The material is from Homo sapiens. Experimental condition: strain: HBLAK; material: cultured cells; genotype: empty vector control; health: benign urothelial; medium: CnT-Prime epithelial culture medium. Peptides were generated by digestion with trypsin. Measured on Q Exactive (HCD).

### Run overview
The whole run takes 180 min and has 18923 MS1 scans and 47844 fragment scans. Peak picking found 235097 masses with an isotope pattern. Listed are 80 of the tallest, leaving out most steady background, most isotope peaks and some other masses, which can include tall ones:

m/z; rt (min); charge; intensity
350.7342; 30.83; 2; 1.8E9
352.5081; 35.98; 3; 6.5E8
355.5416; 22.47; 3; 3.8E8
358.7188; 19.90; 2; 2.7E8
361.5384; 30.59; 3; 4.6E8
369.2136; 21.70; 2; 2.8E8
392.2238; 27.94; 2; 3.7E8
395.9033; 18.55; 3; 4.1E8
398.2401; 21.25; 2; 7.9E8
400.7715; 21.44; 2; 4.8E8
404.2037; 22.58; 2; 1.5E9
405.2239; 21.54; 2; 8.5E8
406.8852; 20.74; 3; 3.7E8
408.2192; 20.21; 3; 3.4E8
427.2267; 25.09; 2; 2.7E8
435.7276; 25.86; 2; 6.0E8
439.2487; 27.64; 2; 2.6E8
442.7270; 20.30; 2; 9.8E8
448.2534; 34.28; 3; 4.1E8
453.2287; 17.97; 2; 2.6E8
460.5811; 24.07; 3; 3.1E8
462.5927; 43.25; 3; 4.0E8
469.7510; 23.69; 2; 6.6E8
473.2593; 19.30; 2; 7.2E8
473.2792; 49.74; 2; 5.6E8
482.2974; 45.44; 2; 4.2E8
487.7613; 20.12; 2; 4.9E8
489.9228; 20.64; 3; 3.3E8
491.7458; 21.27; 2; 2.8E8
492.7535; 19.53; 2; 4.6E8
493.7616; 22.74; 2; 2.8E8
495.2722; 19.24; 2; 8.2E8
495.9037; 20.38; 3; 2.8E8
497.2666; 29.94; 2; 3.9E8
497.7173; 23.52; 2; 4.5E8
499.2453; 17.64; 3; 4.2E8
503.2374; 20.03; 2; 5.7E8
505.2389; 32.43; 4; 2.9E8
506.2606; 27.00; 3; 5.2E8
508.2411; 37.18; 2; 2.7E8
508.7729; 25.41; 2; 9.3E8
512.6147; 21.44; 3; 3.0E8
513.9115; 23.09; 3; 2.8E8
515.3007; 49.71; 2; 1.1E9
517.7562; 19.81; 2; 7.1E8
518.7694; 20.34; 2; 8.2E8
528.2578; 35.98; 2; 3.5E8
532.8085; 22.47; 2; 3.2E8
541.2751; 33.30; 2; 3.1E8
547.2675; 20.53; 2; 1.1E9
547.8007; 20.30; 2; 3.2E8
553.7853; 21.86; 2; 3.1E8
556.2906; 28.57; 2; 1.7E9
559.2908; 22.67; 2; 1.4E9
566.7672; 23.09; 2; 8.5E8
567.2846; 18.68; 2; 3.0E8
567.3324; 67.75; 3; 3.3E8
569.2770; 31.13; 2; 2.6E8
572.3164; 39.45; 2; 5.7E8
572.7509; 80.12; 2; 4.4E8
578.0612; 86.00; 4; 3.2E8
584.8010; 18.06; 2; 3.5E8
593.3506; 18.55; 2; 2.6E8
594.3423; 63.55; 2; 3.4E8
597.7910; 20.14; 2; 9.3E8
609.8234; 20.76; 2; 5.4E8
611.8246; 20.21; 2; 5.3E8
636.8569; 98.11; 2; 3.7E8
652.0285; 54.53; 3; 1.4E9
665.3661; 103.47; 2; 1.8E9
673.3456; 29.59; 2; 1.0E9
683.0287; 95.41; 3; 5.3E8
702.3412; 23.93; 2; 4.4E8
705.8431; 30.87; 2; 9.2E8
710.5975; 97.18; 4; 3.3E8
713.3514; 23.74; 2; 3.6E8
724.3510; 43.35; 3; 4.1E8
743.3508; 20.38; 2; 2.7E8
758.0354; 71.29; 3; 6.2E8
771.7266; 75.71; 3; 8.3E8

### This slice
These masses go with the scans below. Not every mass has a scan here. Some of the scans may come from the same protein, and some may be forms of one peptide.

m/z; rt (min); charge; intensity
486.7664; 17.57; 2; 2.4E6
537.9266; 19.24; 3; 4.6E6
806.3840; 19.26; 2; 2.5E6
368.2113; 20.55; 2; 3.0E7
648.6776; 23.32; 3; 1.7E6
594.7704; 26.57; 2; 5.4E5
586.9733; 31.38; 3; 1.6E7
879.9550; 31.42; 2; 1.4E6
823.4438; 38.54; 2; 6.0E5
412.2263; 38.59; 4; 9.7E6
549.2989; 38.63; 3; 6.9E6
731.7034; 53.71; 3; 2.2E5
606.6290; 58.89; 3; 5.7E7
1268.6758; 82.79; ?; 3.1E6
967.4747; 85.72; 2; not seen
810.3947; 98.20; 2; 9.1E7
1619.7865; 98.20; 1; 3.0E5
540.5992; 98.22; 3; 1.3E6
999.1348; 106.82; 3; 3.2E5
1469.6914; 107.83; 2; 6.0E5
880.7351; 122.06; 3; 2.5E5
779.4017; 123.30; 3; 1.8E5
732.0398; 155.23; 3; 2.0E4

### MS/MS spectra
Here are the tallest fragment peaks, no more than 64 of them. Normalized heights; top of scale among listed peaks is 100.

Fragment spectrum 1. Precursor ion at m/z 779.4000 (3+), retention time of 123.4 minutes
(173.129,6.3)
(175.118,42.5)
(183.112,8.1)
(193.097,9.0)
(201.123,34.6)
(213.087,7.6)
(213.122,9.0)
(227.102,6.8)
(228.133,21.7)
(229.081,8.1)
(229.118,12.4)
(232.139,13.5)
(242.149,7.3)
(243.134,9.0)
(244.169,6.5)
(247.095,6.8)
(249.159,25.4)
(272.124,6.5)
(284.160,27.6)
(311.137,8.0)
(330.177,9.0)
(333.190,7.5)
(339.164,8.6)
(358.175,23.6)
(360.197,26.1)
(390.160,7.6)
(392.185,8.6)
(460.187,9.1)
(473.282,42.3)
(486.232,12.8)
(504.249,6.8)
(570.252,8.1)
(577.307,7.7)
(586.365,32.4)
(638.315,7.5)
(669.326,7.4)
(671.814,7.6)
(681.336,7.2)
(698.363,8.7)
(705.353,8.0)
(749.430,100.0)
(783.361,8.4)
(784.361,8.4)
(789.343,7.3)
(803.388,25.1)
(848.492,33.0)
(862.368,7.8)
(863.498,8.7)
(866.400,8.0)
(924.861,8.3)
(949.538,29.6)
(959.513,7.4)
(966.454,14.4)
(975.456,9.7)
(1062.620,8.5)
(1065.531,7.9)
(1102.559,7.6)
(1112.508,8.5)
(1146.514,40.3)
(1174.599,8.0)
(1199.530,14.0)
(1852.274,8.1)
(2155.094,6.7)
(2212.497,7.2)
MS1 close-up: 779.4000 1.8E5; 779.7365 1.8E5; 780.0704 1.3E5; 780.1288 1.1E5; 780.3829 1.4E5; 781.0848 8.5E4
Match: GAPPYPDVNTFDITVYLLQGR
How sure: very high, 99%
Not ruled out: none close
Source protein: Hepatocyte growth factor receptor (MET, P08581)
Annotated peaks: {"y1": 175.118, "y2": 232.139, "internal-PPY": 358.175, "y3": 360.197, "y4": 473.282, "b5": 486.232, "internal-PPYPD": 570.252, "y5": 586.365, "y6": 749.430, "y7": 848.492, "y8": 949.538, "y9": 1062.620}

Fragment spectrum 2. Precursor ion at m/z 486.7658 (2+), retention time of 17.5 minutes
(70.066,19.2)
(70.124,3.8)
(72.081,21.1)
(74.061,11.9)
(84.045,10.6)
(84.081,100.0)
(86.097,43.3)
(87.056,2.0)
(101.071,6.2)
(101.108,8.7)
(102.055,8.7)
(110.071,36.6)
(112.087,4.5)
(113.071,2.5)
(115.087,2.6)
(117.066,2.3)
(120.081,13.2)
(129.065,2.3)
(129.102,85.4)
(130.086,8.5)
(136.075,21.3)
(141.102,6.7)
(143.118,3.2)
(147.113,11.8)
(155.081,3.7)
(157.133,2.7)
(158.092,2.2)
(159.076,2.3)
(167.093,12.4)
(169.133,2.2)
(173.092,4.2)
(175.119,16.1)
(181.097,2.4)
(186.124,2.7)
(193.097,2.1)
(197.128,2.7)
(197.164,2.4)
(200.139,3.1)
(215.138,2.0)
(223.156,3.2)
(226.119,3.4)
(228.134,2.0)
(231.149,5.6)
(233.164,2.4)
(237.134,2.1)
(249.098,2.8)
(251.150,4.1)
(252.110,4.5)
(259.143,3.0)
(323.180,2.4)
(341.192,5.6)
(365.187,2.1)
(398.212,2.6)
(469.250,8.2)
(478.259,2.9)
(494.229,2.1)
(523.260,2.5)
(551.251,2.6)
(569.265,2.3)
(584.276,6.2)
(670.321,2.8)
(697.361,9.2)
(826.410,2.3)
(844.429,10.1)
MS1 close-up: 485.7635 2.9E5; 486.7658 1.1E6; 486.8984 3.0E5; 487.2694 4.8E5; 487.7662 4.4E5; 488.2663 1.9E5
Match: KFLDAGH[Carbamidomethyl]K
How sure: moderate, 75%
Not ruled out: none close
Source protein: Protein disulfide-isomerase A3 (PDIA3, P30101), if the peptide is right
Annotated peaks: {"immonium K-NH3": 84.081, "immonium L/I": 86.097, "a1": 101.108, "immonium H": 110.071, "immonium F": 120.081, "y1-H2O": 129.102, "y1-NH3": 130.086, "y1": 147.113, "b2-NH3": 259.143, "y2-H2O": 323.180, "y2": 341.192, "y3": 398.212, "y4": 469.250, "y5": 584.276, "y6": 697.361, "b7": 826.410, "y7": 844.429}

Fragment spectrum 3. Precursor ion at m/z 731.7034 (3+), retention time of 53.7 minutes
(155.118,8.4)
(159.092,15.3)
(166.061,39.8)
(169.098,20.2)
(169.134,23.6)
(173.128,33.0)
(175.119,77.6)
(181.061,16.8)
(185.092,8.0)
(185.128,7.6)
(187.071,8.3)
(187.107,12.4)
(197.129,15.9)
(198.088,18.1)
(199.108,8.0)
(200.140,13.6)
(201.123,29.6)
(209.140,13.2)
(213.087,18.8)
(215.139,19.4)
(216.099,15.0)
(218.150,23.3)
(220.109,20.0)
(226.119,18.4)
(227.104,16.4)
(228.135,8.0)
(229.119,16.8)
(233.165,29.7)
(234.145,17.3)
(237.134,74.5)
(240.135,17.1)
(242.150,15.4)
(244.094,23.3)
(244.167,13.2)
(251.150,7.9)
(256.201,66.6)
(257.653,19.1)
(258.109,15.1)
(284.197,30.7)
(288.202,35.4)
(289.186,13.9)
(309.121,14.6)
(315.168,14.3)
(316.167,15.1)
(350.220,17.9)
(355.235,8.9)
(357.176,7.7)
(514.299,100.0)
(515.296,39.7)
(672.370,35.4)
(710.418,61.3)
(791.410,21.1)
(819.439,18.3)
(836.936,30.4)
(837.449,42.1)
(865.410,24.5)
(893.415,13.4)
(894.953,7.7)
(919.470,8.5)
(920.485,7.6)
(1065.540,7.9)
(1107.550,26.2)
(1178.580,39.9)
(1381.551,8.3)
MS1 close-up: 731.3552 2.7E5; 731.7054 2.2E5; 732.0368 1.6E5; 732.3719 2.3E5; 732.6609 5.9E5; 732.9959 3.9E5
Match: VHILDTESFETTFGPKSQR at M+1
How sure: high, 90%
Not ruled out: none close
Source protein: Nucleolar GTP-binding protein 2 (GNL2, Q13823)
Annotated peaks: {"y1": 175.119, "a2": 209.140, "b2": 237.134, "b3": 350.220, "y6": 672.370, "y7": 819.439, "y15++": 865.410, "y8": 920.485}

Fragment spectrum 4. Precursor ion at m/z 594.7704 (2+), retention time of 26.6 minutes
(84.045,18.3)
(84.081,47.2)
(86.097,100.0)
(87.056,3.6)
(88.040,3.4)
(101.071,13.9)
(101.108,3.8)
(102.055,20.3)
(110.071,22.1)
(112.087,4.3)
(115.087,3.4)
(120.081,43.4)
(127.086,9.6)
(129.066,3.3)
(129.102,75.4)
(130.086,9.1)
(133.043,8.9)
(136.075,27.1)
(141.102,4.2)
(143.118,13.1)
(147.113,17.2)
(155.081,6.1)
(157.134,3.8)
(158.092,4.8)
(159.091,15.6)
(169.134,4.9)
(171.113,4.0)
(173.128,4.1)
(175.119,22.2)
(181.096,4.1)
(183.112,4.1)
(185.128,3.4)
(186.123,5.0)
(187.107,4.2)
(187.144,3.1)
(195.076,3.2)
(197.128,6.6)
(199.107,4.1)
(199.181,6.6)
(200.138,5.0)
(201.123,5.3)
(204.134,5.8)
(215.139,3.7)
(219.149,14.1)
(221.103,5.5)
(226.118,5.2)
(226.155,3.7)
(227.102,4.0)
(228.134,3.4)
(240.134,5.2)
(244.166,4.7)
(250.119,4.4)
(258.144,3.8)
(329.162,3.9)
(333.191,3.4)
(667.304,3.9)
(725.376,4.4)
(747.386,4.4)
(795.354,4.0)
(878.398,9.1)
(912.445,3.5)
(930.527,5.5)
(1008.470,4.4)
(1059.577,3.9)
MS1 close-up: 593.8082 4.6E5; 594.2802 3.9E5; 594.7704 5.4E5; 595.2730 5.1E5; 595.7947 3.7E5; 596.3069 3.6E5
Match: FVM[Oxidation]QEEFSR
How sure: high, 90%
Not ruled out: none close
Source protein: Protein disulfide-isomerase A3 (PDIA3, P30101)
Annotated peaks: {"immonium E-H2O": 84.045, "immonium Q": 101.071, "immonium E": 102.055, "immonium R-NH3": 112.087, "immonium F": 120.081, "y1-NH3": 158.092, "y1": 175.119, "a2": 219.149, "y5": 667.304, "y6": 795.354, "y7-CH4SO": 878.398}

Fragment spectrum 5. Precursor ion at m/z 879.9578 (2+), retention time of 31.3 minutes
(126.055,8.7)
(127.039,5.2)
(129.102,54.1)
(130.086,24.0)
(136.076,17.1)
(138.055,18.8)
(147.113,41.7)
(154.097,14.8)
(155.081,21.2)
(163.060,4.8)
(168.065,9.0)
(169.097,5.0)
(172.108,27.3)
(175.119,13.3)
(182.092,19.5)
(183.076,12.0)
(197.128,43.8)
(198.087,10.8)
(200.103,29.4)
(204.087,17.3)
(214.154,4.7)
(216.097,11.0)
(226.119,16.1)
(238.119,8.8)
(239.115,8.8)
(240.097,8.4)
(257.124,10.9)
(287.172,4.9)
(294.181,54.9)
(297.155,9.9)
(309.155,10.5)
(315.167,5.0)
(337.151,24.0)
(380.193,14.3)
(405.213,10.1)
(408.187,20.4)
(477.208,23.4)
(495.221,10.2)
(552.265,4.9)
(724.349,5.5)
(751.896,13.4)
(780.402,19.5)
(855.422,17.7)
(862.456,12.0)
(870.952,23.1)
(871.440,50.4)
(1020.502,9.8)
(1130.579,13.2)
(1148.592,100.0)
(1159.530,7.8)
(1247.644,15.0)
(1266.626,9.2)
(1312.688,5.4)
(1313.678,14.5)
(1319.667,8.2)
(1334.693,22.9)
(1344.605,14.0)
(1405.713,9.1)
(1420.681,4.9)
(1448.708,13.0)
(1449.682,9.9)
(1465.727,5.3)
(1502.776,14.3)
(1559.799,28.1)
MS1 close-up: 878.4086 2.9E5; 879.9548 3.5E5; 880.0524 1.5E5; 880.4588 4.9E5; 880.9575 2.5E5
Match: QAGPASVPLRTEEEFK
How sure: very high, 99%
Not ruled out: none close
Source protein: Protein disulfide-isomerase A3 (PDIA3, P30101)
Annotated peaks: {"y1-H2O": 129.102, "y1-NH3": 130.086, "y1": 147.113, "internal-GP": 155.081, "internal-PA": 169.097, "a2": 172.108, "b2-H2O": 182.092, "b2-NH3": 183.076, "internal-VP": 197.128, "b2": 200.103, "internal-AGP": 226.119, "b3-H2O": 239.115, "b3-NH3": 240.097, "b3": 257.124, "y2": 294.181, "internal-AGPA": 297.155, "b4-NH3": 337.151, "y3-H2O": 405.213, "b5-NH3": 408.187, "b6-NH3": 495.221, "y4": 552.265, "y13++": 751.896, "y14++": 780.402, "p-H2O++": 870.952, "p-NH3++": 871.440, "y9-H2O": 1130.579, "y9": 1148.592, "b13-NH3": 1319.667, "y11": 1334.693, "b14-NH3": 1448.708, "b14": 1465.727, "y13": 1502.776, "y14": 1559.799}

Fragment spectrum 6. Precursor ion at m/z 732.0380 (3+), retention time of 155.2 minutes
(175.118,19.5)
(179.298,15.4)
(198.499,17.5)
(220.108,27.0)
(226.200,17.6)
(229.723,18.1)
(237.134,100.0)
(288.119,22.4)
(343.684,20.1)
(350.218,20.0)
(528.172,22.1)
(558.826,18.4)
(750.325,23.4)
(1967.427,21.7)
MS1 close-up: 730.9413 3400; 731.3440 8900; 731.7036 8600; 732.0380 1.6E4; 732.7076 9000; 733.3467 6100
Match: VHILDTESFETTFGPKSQR at M+2
How sure: low, 60%
Not ruled out: none close
Source protein: Nucleolar GTP-binding protein 2 (GNL2, Q13823), if the peptide is right
Annotated peaks: {"y1": 175.118, "b2": 237.134, "b3": 350.218}

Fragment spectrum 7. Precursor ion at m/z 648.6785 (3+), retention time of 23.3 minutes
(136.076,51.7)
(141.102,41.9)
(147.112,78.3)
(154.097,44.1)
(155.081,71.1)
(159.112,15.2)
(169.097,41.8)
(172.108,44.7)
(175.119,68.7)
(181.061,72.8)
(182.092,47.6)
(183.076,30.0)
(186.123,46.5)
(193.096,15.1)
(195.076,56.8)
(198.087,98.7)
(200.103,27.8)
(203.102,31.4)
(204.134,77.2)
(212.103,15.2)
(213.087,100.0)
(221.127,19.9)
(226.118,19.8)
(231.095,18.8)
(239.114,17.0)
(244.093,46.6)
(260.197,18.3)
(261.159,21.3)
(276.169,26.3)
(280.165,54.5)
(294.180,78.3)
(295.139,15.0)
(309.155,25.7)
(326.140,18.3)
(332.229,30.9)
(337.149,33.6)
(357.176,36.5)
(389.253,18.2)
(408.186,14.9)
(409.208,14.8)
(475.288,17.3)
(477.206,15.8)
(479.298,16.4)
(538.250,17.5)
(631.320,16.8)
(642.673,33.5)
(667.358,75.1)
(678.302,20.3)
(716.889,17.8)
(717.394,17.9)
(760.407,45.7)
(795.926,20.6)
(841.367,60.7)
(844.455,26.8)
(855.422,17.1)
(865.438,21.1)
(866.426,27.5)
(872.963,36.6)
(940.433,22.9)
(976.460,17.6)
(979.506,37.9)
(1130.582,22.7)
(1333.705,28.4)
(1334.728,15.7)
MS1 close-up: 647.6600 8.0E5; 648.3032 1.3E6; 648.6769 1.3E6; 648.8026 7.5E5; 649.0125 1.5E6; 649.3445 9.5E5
Against scan 5, the neutral mass is about 185.11 Da heavier. Shared peaks include scan 5's b2. Shifted by that mass, divided by the ion's charge: scan 5's y1 to 332.229 (y2 here), y2 to 479.298 (y3 here), y9 to 1333.705 (y10 here), y13++ to 844.455 (y14++ here), y14++ to 872.963 (y15++ here).
Match: QAGPASVPLRTEEEFKK[Carbamidomethyl]
How sure: moderate, 65%
Not ruled out: QAGPASVPLRTEEEFK[Carbamidomethyl]K [very low, 10%]
Source protein: Protein disulfide-isomerase A3 (PDIA3, P30101), if the peptide is right
Annotated peaks, taking the likeliest candidate: {"a2": 172.108, "b2-H2O": 182.092, "b2-NH3": 183.076, "y1-H2O": 186.123, "b2": 200.103, "y1": 204.134, "internal-AGP": 226.118, "b3-H2O": 239.114, "y2": 332.229, "b4-NH3": 337.149, "b5-NH3": 408.186, "y3": 479.298, "p-H2O+++": 642.673, "y10++": 667.358, "y11++": 716.889, "y11++ isotope": 717.394, "y12++": 760.407, "y13++": 795.926, "y14++": 844.455, "y6": 866.426, "y15++": 872.963, "y10": 1333.705}

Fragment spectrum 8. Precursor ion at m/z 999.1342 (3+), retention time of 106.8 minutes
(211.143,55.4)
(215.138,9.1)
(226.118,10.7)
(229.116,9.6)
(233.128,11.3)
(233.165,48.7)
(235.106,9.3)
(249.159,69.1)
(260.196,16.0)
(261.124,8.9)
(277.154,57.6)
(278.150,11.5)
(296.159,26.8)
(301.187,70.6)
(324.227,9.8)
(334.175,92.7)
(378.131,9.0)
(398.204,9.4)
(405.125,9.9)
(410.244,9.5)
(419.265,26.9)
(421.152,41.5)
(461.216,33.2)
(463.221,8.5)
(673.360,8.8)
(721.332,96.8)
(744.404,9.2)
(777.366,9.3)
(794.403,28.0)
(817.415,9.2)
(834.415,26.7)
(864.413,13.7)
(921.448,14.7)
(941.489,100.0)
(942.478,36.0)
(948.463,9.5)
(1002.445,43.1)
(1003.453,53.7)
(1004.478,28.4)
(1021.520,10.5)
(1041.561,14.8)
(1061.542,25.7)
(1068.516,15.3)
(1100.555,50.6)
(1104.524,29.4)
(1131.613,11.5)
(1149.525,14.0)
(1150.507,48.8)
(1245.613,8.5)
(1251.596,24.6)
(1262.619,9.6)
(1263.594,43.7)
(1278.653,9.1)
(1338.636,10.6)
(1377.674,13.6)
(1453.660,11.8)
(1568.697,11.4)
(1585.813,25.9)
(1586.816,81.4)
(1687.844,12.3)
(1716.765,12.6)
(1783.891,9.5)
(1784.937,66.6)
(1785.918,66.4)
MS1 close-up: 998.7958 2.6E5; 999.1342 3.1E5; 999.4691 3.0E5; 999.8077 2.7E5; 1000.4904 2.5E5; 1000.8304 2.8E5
Match: YLGIPGDKEYC[Carbamidomethyl]ISSDDLFSLPYC[Carbamidomethyl]PGK at M+1
How sure: high, 90%
Not ruled out: none close
Annotated peaks: {"a2": 249.159, "b2": 277.154, "y3": 301.187, "b3": 334.175, "internal-PGDK": 398.204, "internal-SSDD": 405.125, "internal-PYC[Carbamidomethyl]": 421.152, "y4": 461.216, "internal-DLFS": 463.221, "y6": 721.332, "y7": 834.415, "y8": 921.448, "y17-H2O++": 1002.445, "y9": 1068.516, "y14-NH3": 1568.697}

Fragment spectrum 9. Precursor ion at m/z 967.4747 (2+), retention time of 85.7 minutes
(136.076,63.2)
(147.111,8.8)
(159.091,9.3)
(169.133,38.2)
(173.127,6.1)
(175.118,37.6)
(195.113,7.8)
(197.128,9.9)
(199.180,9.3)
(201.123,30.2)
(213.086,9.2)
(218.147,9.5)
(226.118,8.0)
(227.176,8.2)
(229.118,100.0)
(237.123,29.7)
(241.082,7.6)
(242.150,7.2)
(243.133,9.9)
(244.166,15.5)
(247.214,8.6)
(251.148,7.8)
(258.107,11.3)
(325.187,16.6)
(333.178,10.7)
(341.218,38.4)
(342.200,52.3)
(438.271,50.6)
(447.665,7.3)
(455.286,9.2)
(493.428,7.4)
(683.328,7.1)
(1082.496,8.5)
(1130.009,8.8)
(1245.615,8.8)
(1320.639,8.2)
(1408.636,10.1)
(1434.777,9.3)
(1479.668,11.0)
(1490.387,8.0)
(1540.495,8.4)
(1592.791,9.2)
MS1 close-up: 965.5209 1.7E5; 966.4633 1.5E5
Match: DLLIAYYDVDYEKN[Deamidated]AK
How sure: high, 95%
Not ruled out: none close
Source protein: Protein disulfide-isomerase A3 (PDIA3, P30101)
Annotated peaks: {"immonium Y": 136.076, "y1": 147.111, "internal-LL-CO": 199.180, "a2": 201.123, "y2": 218.147, "internal-LL": 227.176, "b2": 229.118, "y3": 333.178, "b3": 342.200, "b4": 455.286, "y9": 1082.496, "y11": 1408.636, "y12": 1479.668}

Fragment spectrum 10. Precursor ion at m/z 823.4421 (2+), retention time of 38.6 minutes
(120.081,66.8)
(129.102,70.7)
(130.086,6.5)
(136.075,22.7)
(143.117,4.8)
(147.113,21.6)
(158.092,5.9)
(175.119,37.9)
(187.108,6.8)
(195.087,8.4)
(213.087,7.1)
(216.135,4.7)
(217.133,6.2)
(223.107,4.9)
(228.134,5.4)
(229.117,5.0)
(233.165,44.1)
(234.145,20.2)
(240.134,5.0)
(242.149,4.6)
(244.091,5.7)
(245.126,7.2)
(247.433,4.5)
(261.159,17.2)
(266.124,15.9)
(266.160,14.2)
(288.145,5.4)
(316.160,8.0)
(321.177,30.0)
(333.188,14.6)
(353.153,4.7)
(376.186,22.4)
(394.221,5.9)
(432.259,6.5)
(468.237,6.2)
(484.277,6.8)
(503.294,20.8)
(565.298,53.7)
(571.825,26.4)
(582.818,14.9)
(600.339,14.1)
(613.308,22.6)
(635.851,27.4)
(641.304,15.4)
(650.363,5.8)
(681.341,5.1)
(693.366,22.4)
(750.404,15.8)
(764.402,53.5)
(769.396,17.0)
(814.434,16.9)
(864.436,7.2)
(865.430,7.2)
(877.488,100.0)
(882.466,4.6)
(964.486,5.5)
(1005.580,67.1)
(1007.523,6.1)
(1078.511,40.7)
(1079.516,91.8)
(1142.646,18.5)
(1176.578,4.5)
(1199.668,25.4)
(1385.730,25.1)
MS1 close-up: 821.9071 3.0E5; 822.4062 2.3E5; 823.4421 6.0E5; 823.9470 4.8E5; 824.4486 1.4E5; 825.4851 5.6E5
Match: FLDAGHKLNFAVASR
How sure: very high, 99%
Not ruled out: none close
Source protein: Protein disulfide-isomerase A3 (PDIA3, P30101)
Annotated peaks: {"immonium F": 120.081, "y1-NH3": 158.092, "y1": 175.119, "internal-GH": 195.087, "internal-LN": 228.134, "internal-LD": 229.117, "a2": 233.165, "internal-AVA": 242.149, "internal-DAG": 244.091, "y2-NH3": 245.126, "b2": 261.159, "internal-AGH": 266.124, "internal-HK": 266.160, "y3-NH3": 316.160, "y3": 333.188, "b3": 376.186, "internal-AGHK": 394.221, "y4": 432.259, "y5": 503.294, "y10++": 571.825, "y11++": 600.339, "a6": 613.308, "y12++": 635.851, "b6": 641.304, "y6": 650.363, "y13++": 693.366, "y7": 764.402, "b7": 769.396, "p-H2O++": 814.434, "y8": 877.488, "y9": 1005.580, "y10": 1142.646, "y11": 1199.668, "y13": 1385.730}

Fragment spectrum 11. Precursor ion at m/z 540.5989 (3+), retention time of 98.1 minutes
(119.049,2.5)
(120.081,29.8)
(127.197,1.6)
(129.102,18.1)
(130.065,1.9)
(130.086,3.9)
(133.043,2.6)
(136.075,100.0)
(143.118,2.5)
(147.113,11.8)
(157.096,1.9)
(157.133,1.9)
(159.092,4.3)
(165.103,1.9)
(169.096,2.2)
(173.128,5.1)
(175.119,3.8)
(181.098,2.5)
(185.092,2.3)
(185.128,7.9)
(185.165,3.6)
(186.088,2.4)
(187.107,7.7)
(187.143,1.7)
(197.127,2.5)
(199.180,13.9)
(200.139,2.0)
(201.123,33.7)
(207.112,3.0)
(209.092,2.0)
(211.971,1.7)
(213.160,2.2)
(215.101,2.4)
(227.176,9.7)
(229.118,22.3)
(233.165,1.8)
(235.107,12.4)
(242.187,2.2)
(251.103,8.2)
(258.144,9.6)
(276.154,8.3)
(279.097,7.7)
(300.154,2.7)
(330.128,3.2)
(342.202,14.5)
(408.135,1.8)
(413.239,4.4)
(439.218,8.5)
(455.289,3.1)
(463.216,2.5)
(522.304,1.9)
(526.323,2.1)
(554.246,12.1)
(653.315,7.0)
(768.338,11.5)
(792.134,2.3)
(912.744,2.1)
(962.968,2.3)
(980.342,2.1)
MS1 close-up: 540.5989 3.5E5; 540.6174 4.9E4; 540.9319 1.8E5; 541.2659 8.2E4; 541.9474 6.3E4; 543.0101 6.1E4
Against scan 9, the neutral mass is about 314.16 Da lighter. Shared peaks include that scan's b2, b3, b4 and y1. Moved by the same mass: that scan's y9 to 768.338 (y6 here).
Match: DLLIAYYDVDYEK
How sure: very high, 99%
Not ruled out: none close
Source protein: Protein disulfide-isomerase A3 (PDIA3, P30101)
Annotated peaks: {"y1-H2O": 129.102, "y1-NH3": 130.086, "immonium Y": 136.075, "y1": 147.113, "internal-IA-CO": 157.133, "internal-IA": 185.128, "internal-DV-CO": 187.107, "internal-LL-CO": 199.180, "a2": 201.123, "internal-AY-CO": 207.112, "internal-DV": 215.101, "internal-LL": 227.176, "b2": 229.118, "internal-AY": 235.107, "internal-YD-CO": 251.103, "y2-H2O": 258.144, "y2": 276.154, "internal-YD": 279.097, "internal-DVD": 330.128, "b3": 342.202, "y3": 439.218, "b4": 455.289, "b5": 526.323, "y4": 554.246, "y5": 653.315, "y6": 768.338}

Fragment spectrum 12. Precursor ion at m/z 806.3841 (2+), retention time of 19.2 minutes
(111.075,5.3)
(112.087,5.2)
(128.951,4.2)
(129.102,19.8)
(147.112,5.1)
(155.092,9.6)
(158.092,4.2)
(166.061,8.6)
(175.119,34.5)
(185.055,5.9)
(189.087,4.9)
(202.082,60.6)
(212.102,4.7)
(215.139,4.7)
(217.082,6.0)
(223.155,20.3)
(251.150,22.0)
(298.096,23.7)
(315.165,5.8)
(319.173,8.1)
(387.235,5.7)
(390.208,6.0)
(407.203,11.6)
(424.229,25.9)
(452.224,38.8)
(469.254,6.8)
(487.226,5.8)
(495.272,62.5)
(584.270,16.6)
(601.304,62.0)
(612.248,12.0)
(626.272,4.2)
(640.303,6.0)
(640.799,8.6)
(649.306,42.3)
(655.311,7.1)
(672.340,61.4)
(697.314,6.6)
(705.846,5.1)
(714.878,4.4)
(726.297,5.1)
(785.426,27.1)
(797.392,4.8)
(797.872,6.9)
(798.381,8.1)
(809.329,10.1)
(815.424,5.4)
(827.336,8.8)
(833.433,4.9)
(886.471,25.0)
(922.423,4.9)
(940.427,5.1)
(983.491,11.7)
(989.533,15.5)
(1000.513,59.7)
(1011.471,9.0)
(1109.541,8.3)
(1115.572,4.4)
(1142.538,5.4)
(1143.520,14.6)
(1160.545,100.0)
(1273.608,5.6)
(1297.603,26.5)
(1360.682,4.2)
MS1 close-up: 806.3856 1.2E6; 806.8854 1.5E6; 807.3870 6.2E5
Match: SNIHC[Carbamidomethyl]NTIAPNAGSR
How sure: very high, 99%
Not ruled out: none close
Source protein: Peroxisomal multifunctional enzyme type 2 (HSD17B4, P51659)
Annotated peaks: {"immonium R-NH3": 112.087, "y1-NH3": 158.092, "y1": 175.119, "b2-NH3": 185.055, "b2": 202.082, "internal-PN": 212.102, "internal-TI": 215.139, "internal-IH-CO": 223.155, "internal-IH": 251.150, "internal-HC[Carbamidomethyl]": 298.096, "b3": 315.165, "y3": 319.173, "y4": 390.208, "a4": 424.229, "b4": 452.224, "y5-NH3": 487.226, "y6": 601.304, "b5": 612.248, "y12-H2O++": 640.303, "y12-H2O++ isotope": 640.799, "y12++": 649.306, "y7-NH3": 655.311, "y7": 672.340, "y13++": 705.846, "b6": 726.297, "y8": 785.426, "p-NH3++": 797.872, "p-NH3++ isotope": 798.381, "b7-H2O": 809.329, "y9": 886.471, "b8-H2O": 922.423, "b8": 940.427, "y10-NH3": 983.491, "y10": 1000.513, "b9": 1011.471, "y11-H2O": 1142.538, "y11-NH3": 1143.520, "y11": 1160.545, "y12": 1297.603}

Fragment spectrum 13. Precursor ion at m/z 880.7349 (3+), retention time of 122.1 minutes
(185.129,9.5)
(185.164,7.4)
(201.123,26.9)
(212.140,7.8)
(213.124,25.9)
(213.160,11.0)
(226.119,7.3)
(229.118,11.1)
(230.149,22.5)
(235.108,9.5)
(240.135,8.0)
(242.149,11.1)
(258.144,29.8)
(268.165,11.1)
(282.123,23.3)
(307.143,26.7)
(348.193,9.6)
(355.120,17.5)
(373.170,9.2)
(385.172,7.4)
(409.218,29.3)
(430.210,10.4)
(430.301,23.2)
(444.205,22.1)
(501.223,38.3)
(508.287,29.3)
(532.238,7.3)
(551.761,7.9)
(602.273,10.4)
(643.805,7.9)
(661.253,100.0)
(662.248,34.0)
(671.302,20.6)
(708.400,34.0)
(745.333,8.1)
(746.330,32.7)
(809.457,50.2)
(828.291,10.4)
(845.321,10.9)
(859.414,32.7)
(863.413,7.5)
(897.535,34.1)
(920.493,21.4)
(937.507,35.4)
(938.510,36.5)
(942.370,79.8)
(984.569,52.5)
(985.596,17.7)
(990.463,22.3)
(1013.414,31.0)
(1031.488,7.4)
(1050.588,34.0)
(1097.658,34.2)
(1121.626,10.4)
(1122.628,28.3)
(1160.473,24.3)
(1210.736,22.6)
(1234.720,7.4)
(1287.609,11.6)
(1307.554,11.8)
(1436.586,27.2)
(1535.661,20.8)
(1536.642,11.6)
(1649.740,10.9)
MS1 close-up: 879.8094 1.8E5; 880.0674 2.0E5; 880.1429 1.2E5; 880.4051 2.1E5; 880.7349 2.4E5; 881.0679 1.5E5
Match: [Carbamidomethyl]-ISDTGSAGLMLVEFFAPWC[Carbamidomethyl]GHC[Carbamidomethyl]K
How sure: low, 40%
Not ruled out: none close
Source protein: Protein disulfide-isomerase A3 (PDIA3, P30101), if the peptide is right
Annotated peaks: {"a2": 230.149, "b2-H2O": 240.135, "internal-AGL": 242.149, "b2": 258.144, "y2": 307.143, "internal-C[Carbamidomethyl]GH": 355.120, "b3": 373.170, "y3": 444.205, "y4": 501.223, "y5": 661.253, "b7-H2O": 671.302, "b8": 746.330, "b9": 859.414, "b10": 990.463}

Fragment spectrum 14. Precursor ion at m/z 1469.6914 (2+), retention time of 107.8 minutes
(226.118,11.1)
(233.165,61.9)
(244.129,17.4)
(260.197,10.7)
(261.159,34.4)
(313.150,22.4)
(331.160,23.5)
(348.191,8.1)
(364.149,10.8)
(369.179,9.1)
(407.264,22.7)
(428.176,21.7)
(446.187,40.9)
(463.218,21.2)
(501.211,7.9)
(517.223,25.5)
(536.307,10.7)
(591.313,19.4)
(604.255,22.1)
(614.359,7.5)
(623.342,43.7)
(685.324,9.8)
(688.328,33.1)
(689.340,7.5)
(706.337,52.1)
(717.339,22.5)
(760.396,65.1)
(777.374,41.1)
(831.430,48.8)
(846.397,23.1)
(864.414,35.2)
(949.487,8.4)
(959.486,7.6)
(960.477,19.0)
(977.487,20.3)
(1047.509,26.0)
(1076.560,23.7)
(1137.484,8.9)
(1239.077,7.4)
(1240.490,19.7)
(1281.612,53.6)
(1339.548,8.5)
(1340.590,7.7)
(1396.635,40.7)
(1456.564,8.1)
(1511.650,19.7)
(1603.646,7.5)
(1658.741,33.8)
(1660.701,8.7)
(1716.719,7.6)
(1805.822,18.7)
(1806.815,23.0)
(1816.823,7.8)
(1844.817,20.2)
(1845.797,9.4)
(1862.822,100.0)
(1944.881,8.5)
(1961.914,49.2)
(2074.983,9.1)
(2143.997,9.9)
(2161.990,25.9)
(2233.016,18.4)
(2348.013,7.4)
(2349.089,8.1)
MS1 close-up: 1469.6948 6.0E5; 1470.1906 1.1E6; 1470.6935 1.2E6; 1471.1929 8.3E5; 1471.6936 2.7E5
Match: FISDKDASIVGFFDDSFSEAHSEFLK
How sure: very high, 99%
Not ruled out: none close
Source protein: Protein disulfide-isomerase A3 (PDIA3, P30101)
Annotated peaks: {"a2": 233.165, "internal-DK": 244.129, "y2": 260.197, "b2": 261.159, "internal-SDK-H2O": 313.150, "internal-SDK": 331.160, "b3": 348.191, "internal-FSE": 364.149, "y3": 407.264, "internal-SDKD": 446.187, "b4": 463.218, "internal-HSEF": 501.211, "y4": 536.307, "b5": 591.313, "y5": 623.342, "b6-H2O": 688.328, "b6": 706.337, "y6": 760.396, "b7": 777.374, "y7": 831.430, "b8-H2O": 846.397, "b8": 864.414, "b9-H2O": 959.486, "y8": 960.477, "b9": 977.487, "y9": 1047.509, "b10": 1076.560, "y11": 1281.612, "y12": 1396.635, "y13": 1511.650, "y14": 1658.741, "y15": 1805.822, "y15 isotope": 1806.815, "y16-H2O": 1844.817, "y16-NH3": 1845.797, "y16": 1862.822, "y17-NH3": 1944.881, "y17": 1961.914, "y18": 2074.983, "y19-H2O": 2143.997, "y19": 2161.990, "y20": 2233.016}

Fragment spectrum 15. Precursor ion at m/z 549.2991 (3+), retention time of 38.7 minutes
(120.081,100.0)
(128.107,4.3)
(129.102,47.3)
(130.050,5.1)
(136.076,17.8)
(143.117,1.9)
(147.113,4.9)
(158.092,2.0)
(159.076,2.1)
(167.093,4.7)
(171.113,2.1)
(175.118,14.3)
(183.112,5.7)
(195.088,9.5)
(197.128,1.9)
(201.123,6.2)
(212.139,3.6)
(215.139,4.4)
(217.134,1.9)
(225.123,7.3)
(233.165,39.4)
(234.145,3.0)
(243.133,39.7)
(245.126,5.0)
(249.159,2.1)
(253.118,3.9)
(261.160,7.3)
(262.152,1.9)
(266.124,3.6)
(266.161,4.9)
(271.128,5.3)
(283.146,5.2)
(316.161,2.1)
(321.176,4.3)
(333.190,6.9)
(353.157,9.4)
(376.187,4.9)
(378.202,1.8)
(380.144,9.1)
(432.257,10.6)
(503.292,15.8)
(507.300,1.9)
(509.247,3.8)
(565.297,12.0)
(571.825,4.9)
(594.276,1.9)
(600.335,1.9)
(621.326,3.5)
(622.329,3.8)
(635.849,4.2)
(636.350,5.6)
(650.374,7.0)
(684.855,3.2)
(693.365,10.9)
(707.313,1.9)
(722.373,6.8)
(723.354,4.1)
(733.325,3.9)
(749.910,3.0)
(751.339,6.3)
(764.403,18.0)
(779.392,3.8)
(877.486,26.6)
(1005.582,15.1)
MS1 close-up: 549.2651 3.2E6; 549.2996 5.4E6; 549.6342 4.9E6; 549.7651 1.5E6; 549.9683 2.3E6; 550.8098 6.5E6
Same neutral mass as scan 10, at another charge and at about the same time. Recurring here: that scan's y5, y7, y8, y9, y10++, y11++, y12++ and y13++.
Match: FLDAGHKLNFAVASR
How sure: very high, 99%
Not ruled out: none close
Source protein: Protein disulfide-isomerase A3 (PDIA3, P30101)
Annotated peaks: {"immonium F": 120.081, "internal-AV-CO": 143.117, "y1-NH3": 158.092, "internal-AS": 159.076, "internal-GH-CO": 167.093, "internal-AV": 171.113, "y1": 175.118, "internal-GH": 195.088, "a2": 233.165, "y2-NH3": 245.126, "b2": 261.160, "y2": 262.152, "internal-AGH": 266.124, "internal-HK": 266.161, "y3-NH3": 316.161, "y3": 333.190, "b3": 376.187, "y4": 432.257, "y5": 503.292, "y10++": 571.825, "y11++": 600.335, "y12++": 635.849, "y12++ isotope": 636.350, "y13-NH3++": 684.855, "y13++": 693.365, "y14++": 749.910, "y7": 764.403, "y8": 877.486, "y9": 1005.582}
Probable co-eluting peptide: SYRDQTIVDPFSSK (3+), giving y1 147.113, y2 234.145, y3 321.176, y5 565.297, b6 751.339, y7 779.392

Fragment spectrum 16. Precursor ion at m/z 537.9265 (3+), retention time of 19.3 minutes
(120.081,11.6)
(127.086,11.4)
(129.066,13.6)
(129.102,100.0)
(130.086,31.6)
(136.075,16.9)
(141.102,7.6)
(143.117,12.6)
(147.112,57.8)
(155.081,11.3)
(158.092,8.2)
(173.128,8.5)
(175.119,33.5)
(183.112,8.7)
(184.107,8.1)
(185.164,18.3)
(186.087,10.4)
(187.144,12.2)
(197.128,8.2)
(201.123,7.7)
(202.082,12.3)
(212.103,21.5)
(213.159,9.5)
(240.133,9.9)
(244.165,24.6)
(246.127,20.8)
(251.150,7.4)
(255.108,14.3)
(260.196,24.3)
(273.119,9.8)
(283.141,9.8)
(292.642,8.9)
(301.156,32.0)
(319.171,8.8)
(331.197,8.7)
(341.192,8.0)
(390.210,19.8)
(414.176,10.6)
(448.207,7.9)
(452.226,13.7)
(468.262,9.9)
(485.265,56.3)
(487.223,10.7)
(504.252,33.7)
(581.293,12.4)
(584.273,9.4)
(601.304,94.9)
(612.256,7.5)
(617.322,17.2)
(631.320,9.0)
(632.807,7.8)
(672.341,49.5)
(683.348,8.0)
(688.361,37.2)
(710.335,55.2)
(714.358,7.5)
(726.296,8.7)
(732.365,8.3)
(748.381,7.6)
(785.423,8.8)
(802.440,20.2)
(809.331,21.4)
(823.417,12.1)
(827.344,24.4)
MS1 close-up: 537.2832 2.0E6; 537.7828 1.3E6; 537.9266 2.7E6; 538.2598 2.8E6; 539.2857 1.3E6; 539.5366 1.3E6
Same neutral mass as scan 12, in a different charge state and at about the same time. The peaks in common include scan 12's b5, b6, y1, y3, y4, y6, y7 and y8.
Match: SNIHC[Carbamidomethyl]NTIAPNAGSR
How sure: very high, 99%
Not ruled out: none close
Source protein: Peroxisomal multifunctional enzyme type 2 (HSD17B4, P51659)
Annotated peaks: {"y1-NH3": 158.092, "y1": 175.119, "b2": 202.082, "internal-APN": 283.141, "y6-NH3++": 292.642, "y6++": 301.156, "y3": 319.171, "y4": 390.210, "b7++": 414.176, "b4": 452.226, "y5-NH3": 487.223, "y5": 504.252, "y6-NH3": 584.273, "y6": 601.304, "b5": 612.256, "y7": 672.341, "b6": 726.296, "y8": 785.423, "b7-H2O": 809.331, "b7": 827.344}

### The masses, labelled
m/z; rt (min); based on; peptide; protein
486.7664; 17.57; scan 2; KFLDAGH[Carbamidomethyl]K (uncertain); PDIA3, if the peptide is right
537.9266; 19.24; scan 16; SNIHC[Carbamidomethyl]NTIAPNAGSR; HSD17B4
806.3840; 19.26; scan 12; SNIHC[Carbamidomethyl]NTIAPNAGSR; HSD17B4
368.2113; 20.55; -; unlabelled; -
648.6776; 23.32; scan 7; QAGPASVPLRTEEEFKK[Carbamidomethyl] (uncertain); PDIA3, if the peptide is right
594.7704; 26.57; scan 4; FVM[Oxidation]QEEFSR; PDIA3
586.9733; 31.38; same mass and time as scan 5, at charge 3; QAGPASVPLRTEEEFK; PDIA3
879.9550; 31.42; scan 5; QAGPASVPLRTEEEFK; PDIA3
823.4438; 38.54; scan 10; FLDAGHKLNFAVASR; PDIA3
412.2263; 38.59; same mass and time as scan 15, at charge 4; FLDAGHKLNFAVASR; PDIA3
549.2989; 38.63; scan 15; FLDAGHKLNFAVASR; PDIA3
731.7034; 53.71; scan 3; VHILDTESFETTFGPKSQR at M+1; GNL2
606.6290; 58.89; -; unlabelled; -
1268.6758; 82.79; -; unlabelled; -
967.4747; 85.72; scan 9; DLLIAYYDVDYEKN[Deamidated]AK; PDIA3
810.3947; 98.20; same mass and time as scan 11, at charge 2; DLLIAYYDVDYEK; PDIA3
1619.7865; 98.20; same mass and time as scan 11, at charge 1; DLLIAYYDVDYEK; PDIA3
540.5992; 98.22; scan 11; DLLIAYYDVDYEK; PDIA3
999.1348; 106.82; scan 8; YLGIPGDKEYC[Carbamidomethyl]ISSDDLFSLPYC[Carbamidomethyl]PGK at M+1; -
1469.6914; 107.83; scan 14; FISDKDASIVGFFDDSFSEAHSEFLK; PDIA3
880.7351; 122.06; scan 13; [Carbamidomethyl]-ISDTGSAGLMLVEFFAPWC[Carbamidomethyl]GHC[Carbamidomethyl]K (only a guess); PDIA3, if the peptide is right
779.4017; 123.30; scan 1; GAPPYPDVNTFDITVYLLQGR; MET
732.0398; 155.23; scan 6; VHILDTESFETTFGPKSQR at M+2 (uncertain); GNL2, if the peptide is right

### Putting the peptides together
- Scans 4, 5, 9, 10, 11, 14 and 15: 6 peptides of Protein disulfide-isomerase A3 (PDIA3, P30101). These scans cover residues 131-146, 148-173, 259-274, 290-304 and 336-344 of its 505 residues. Scans 2, 7 and 13 may belong here too.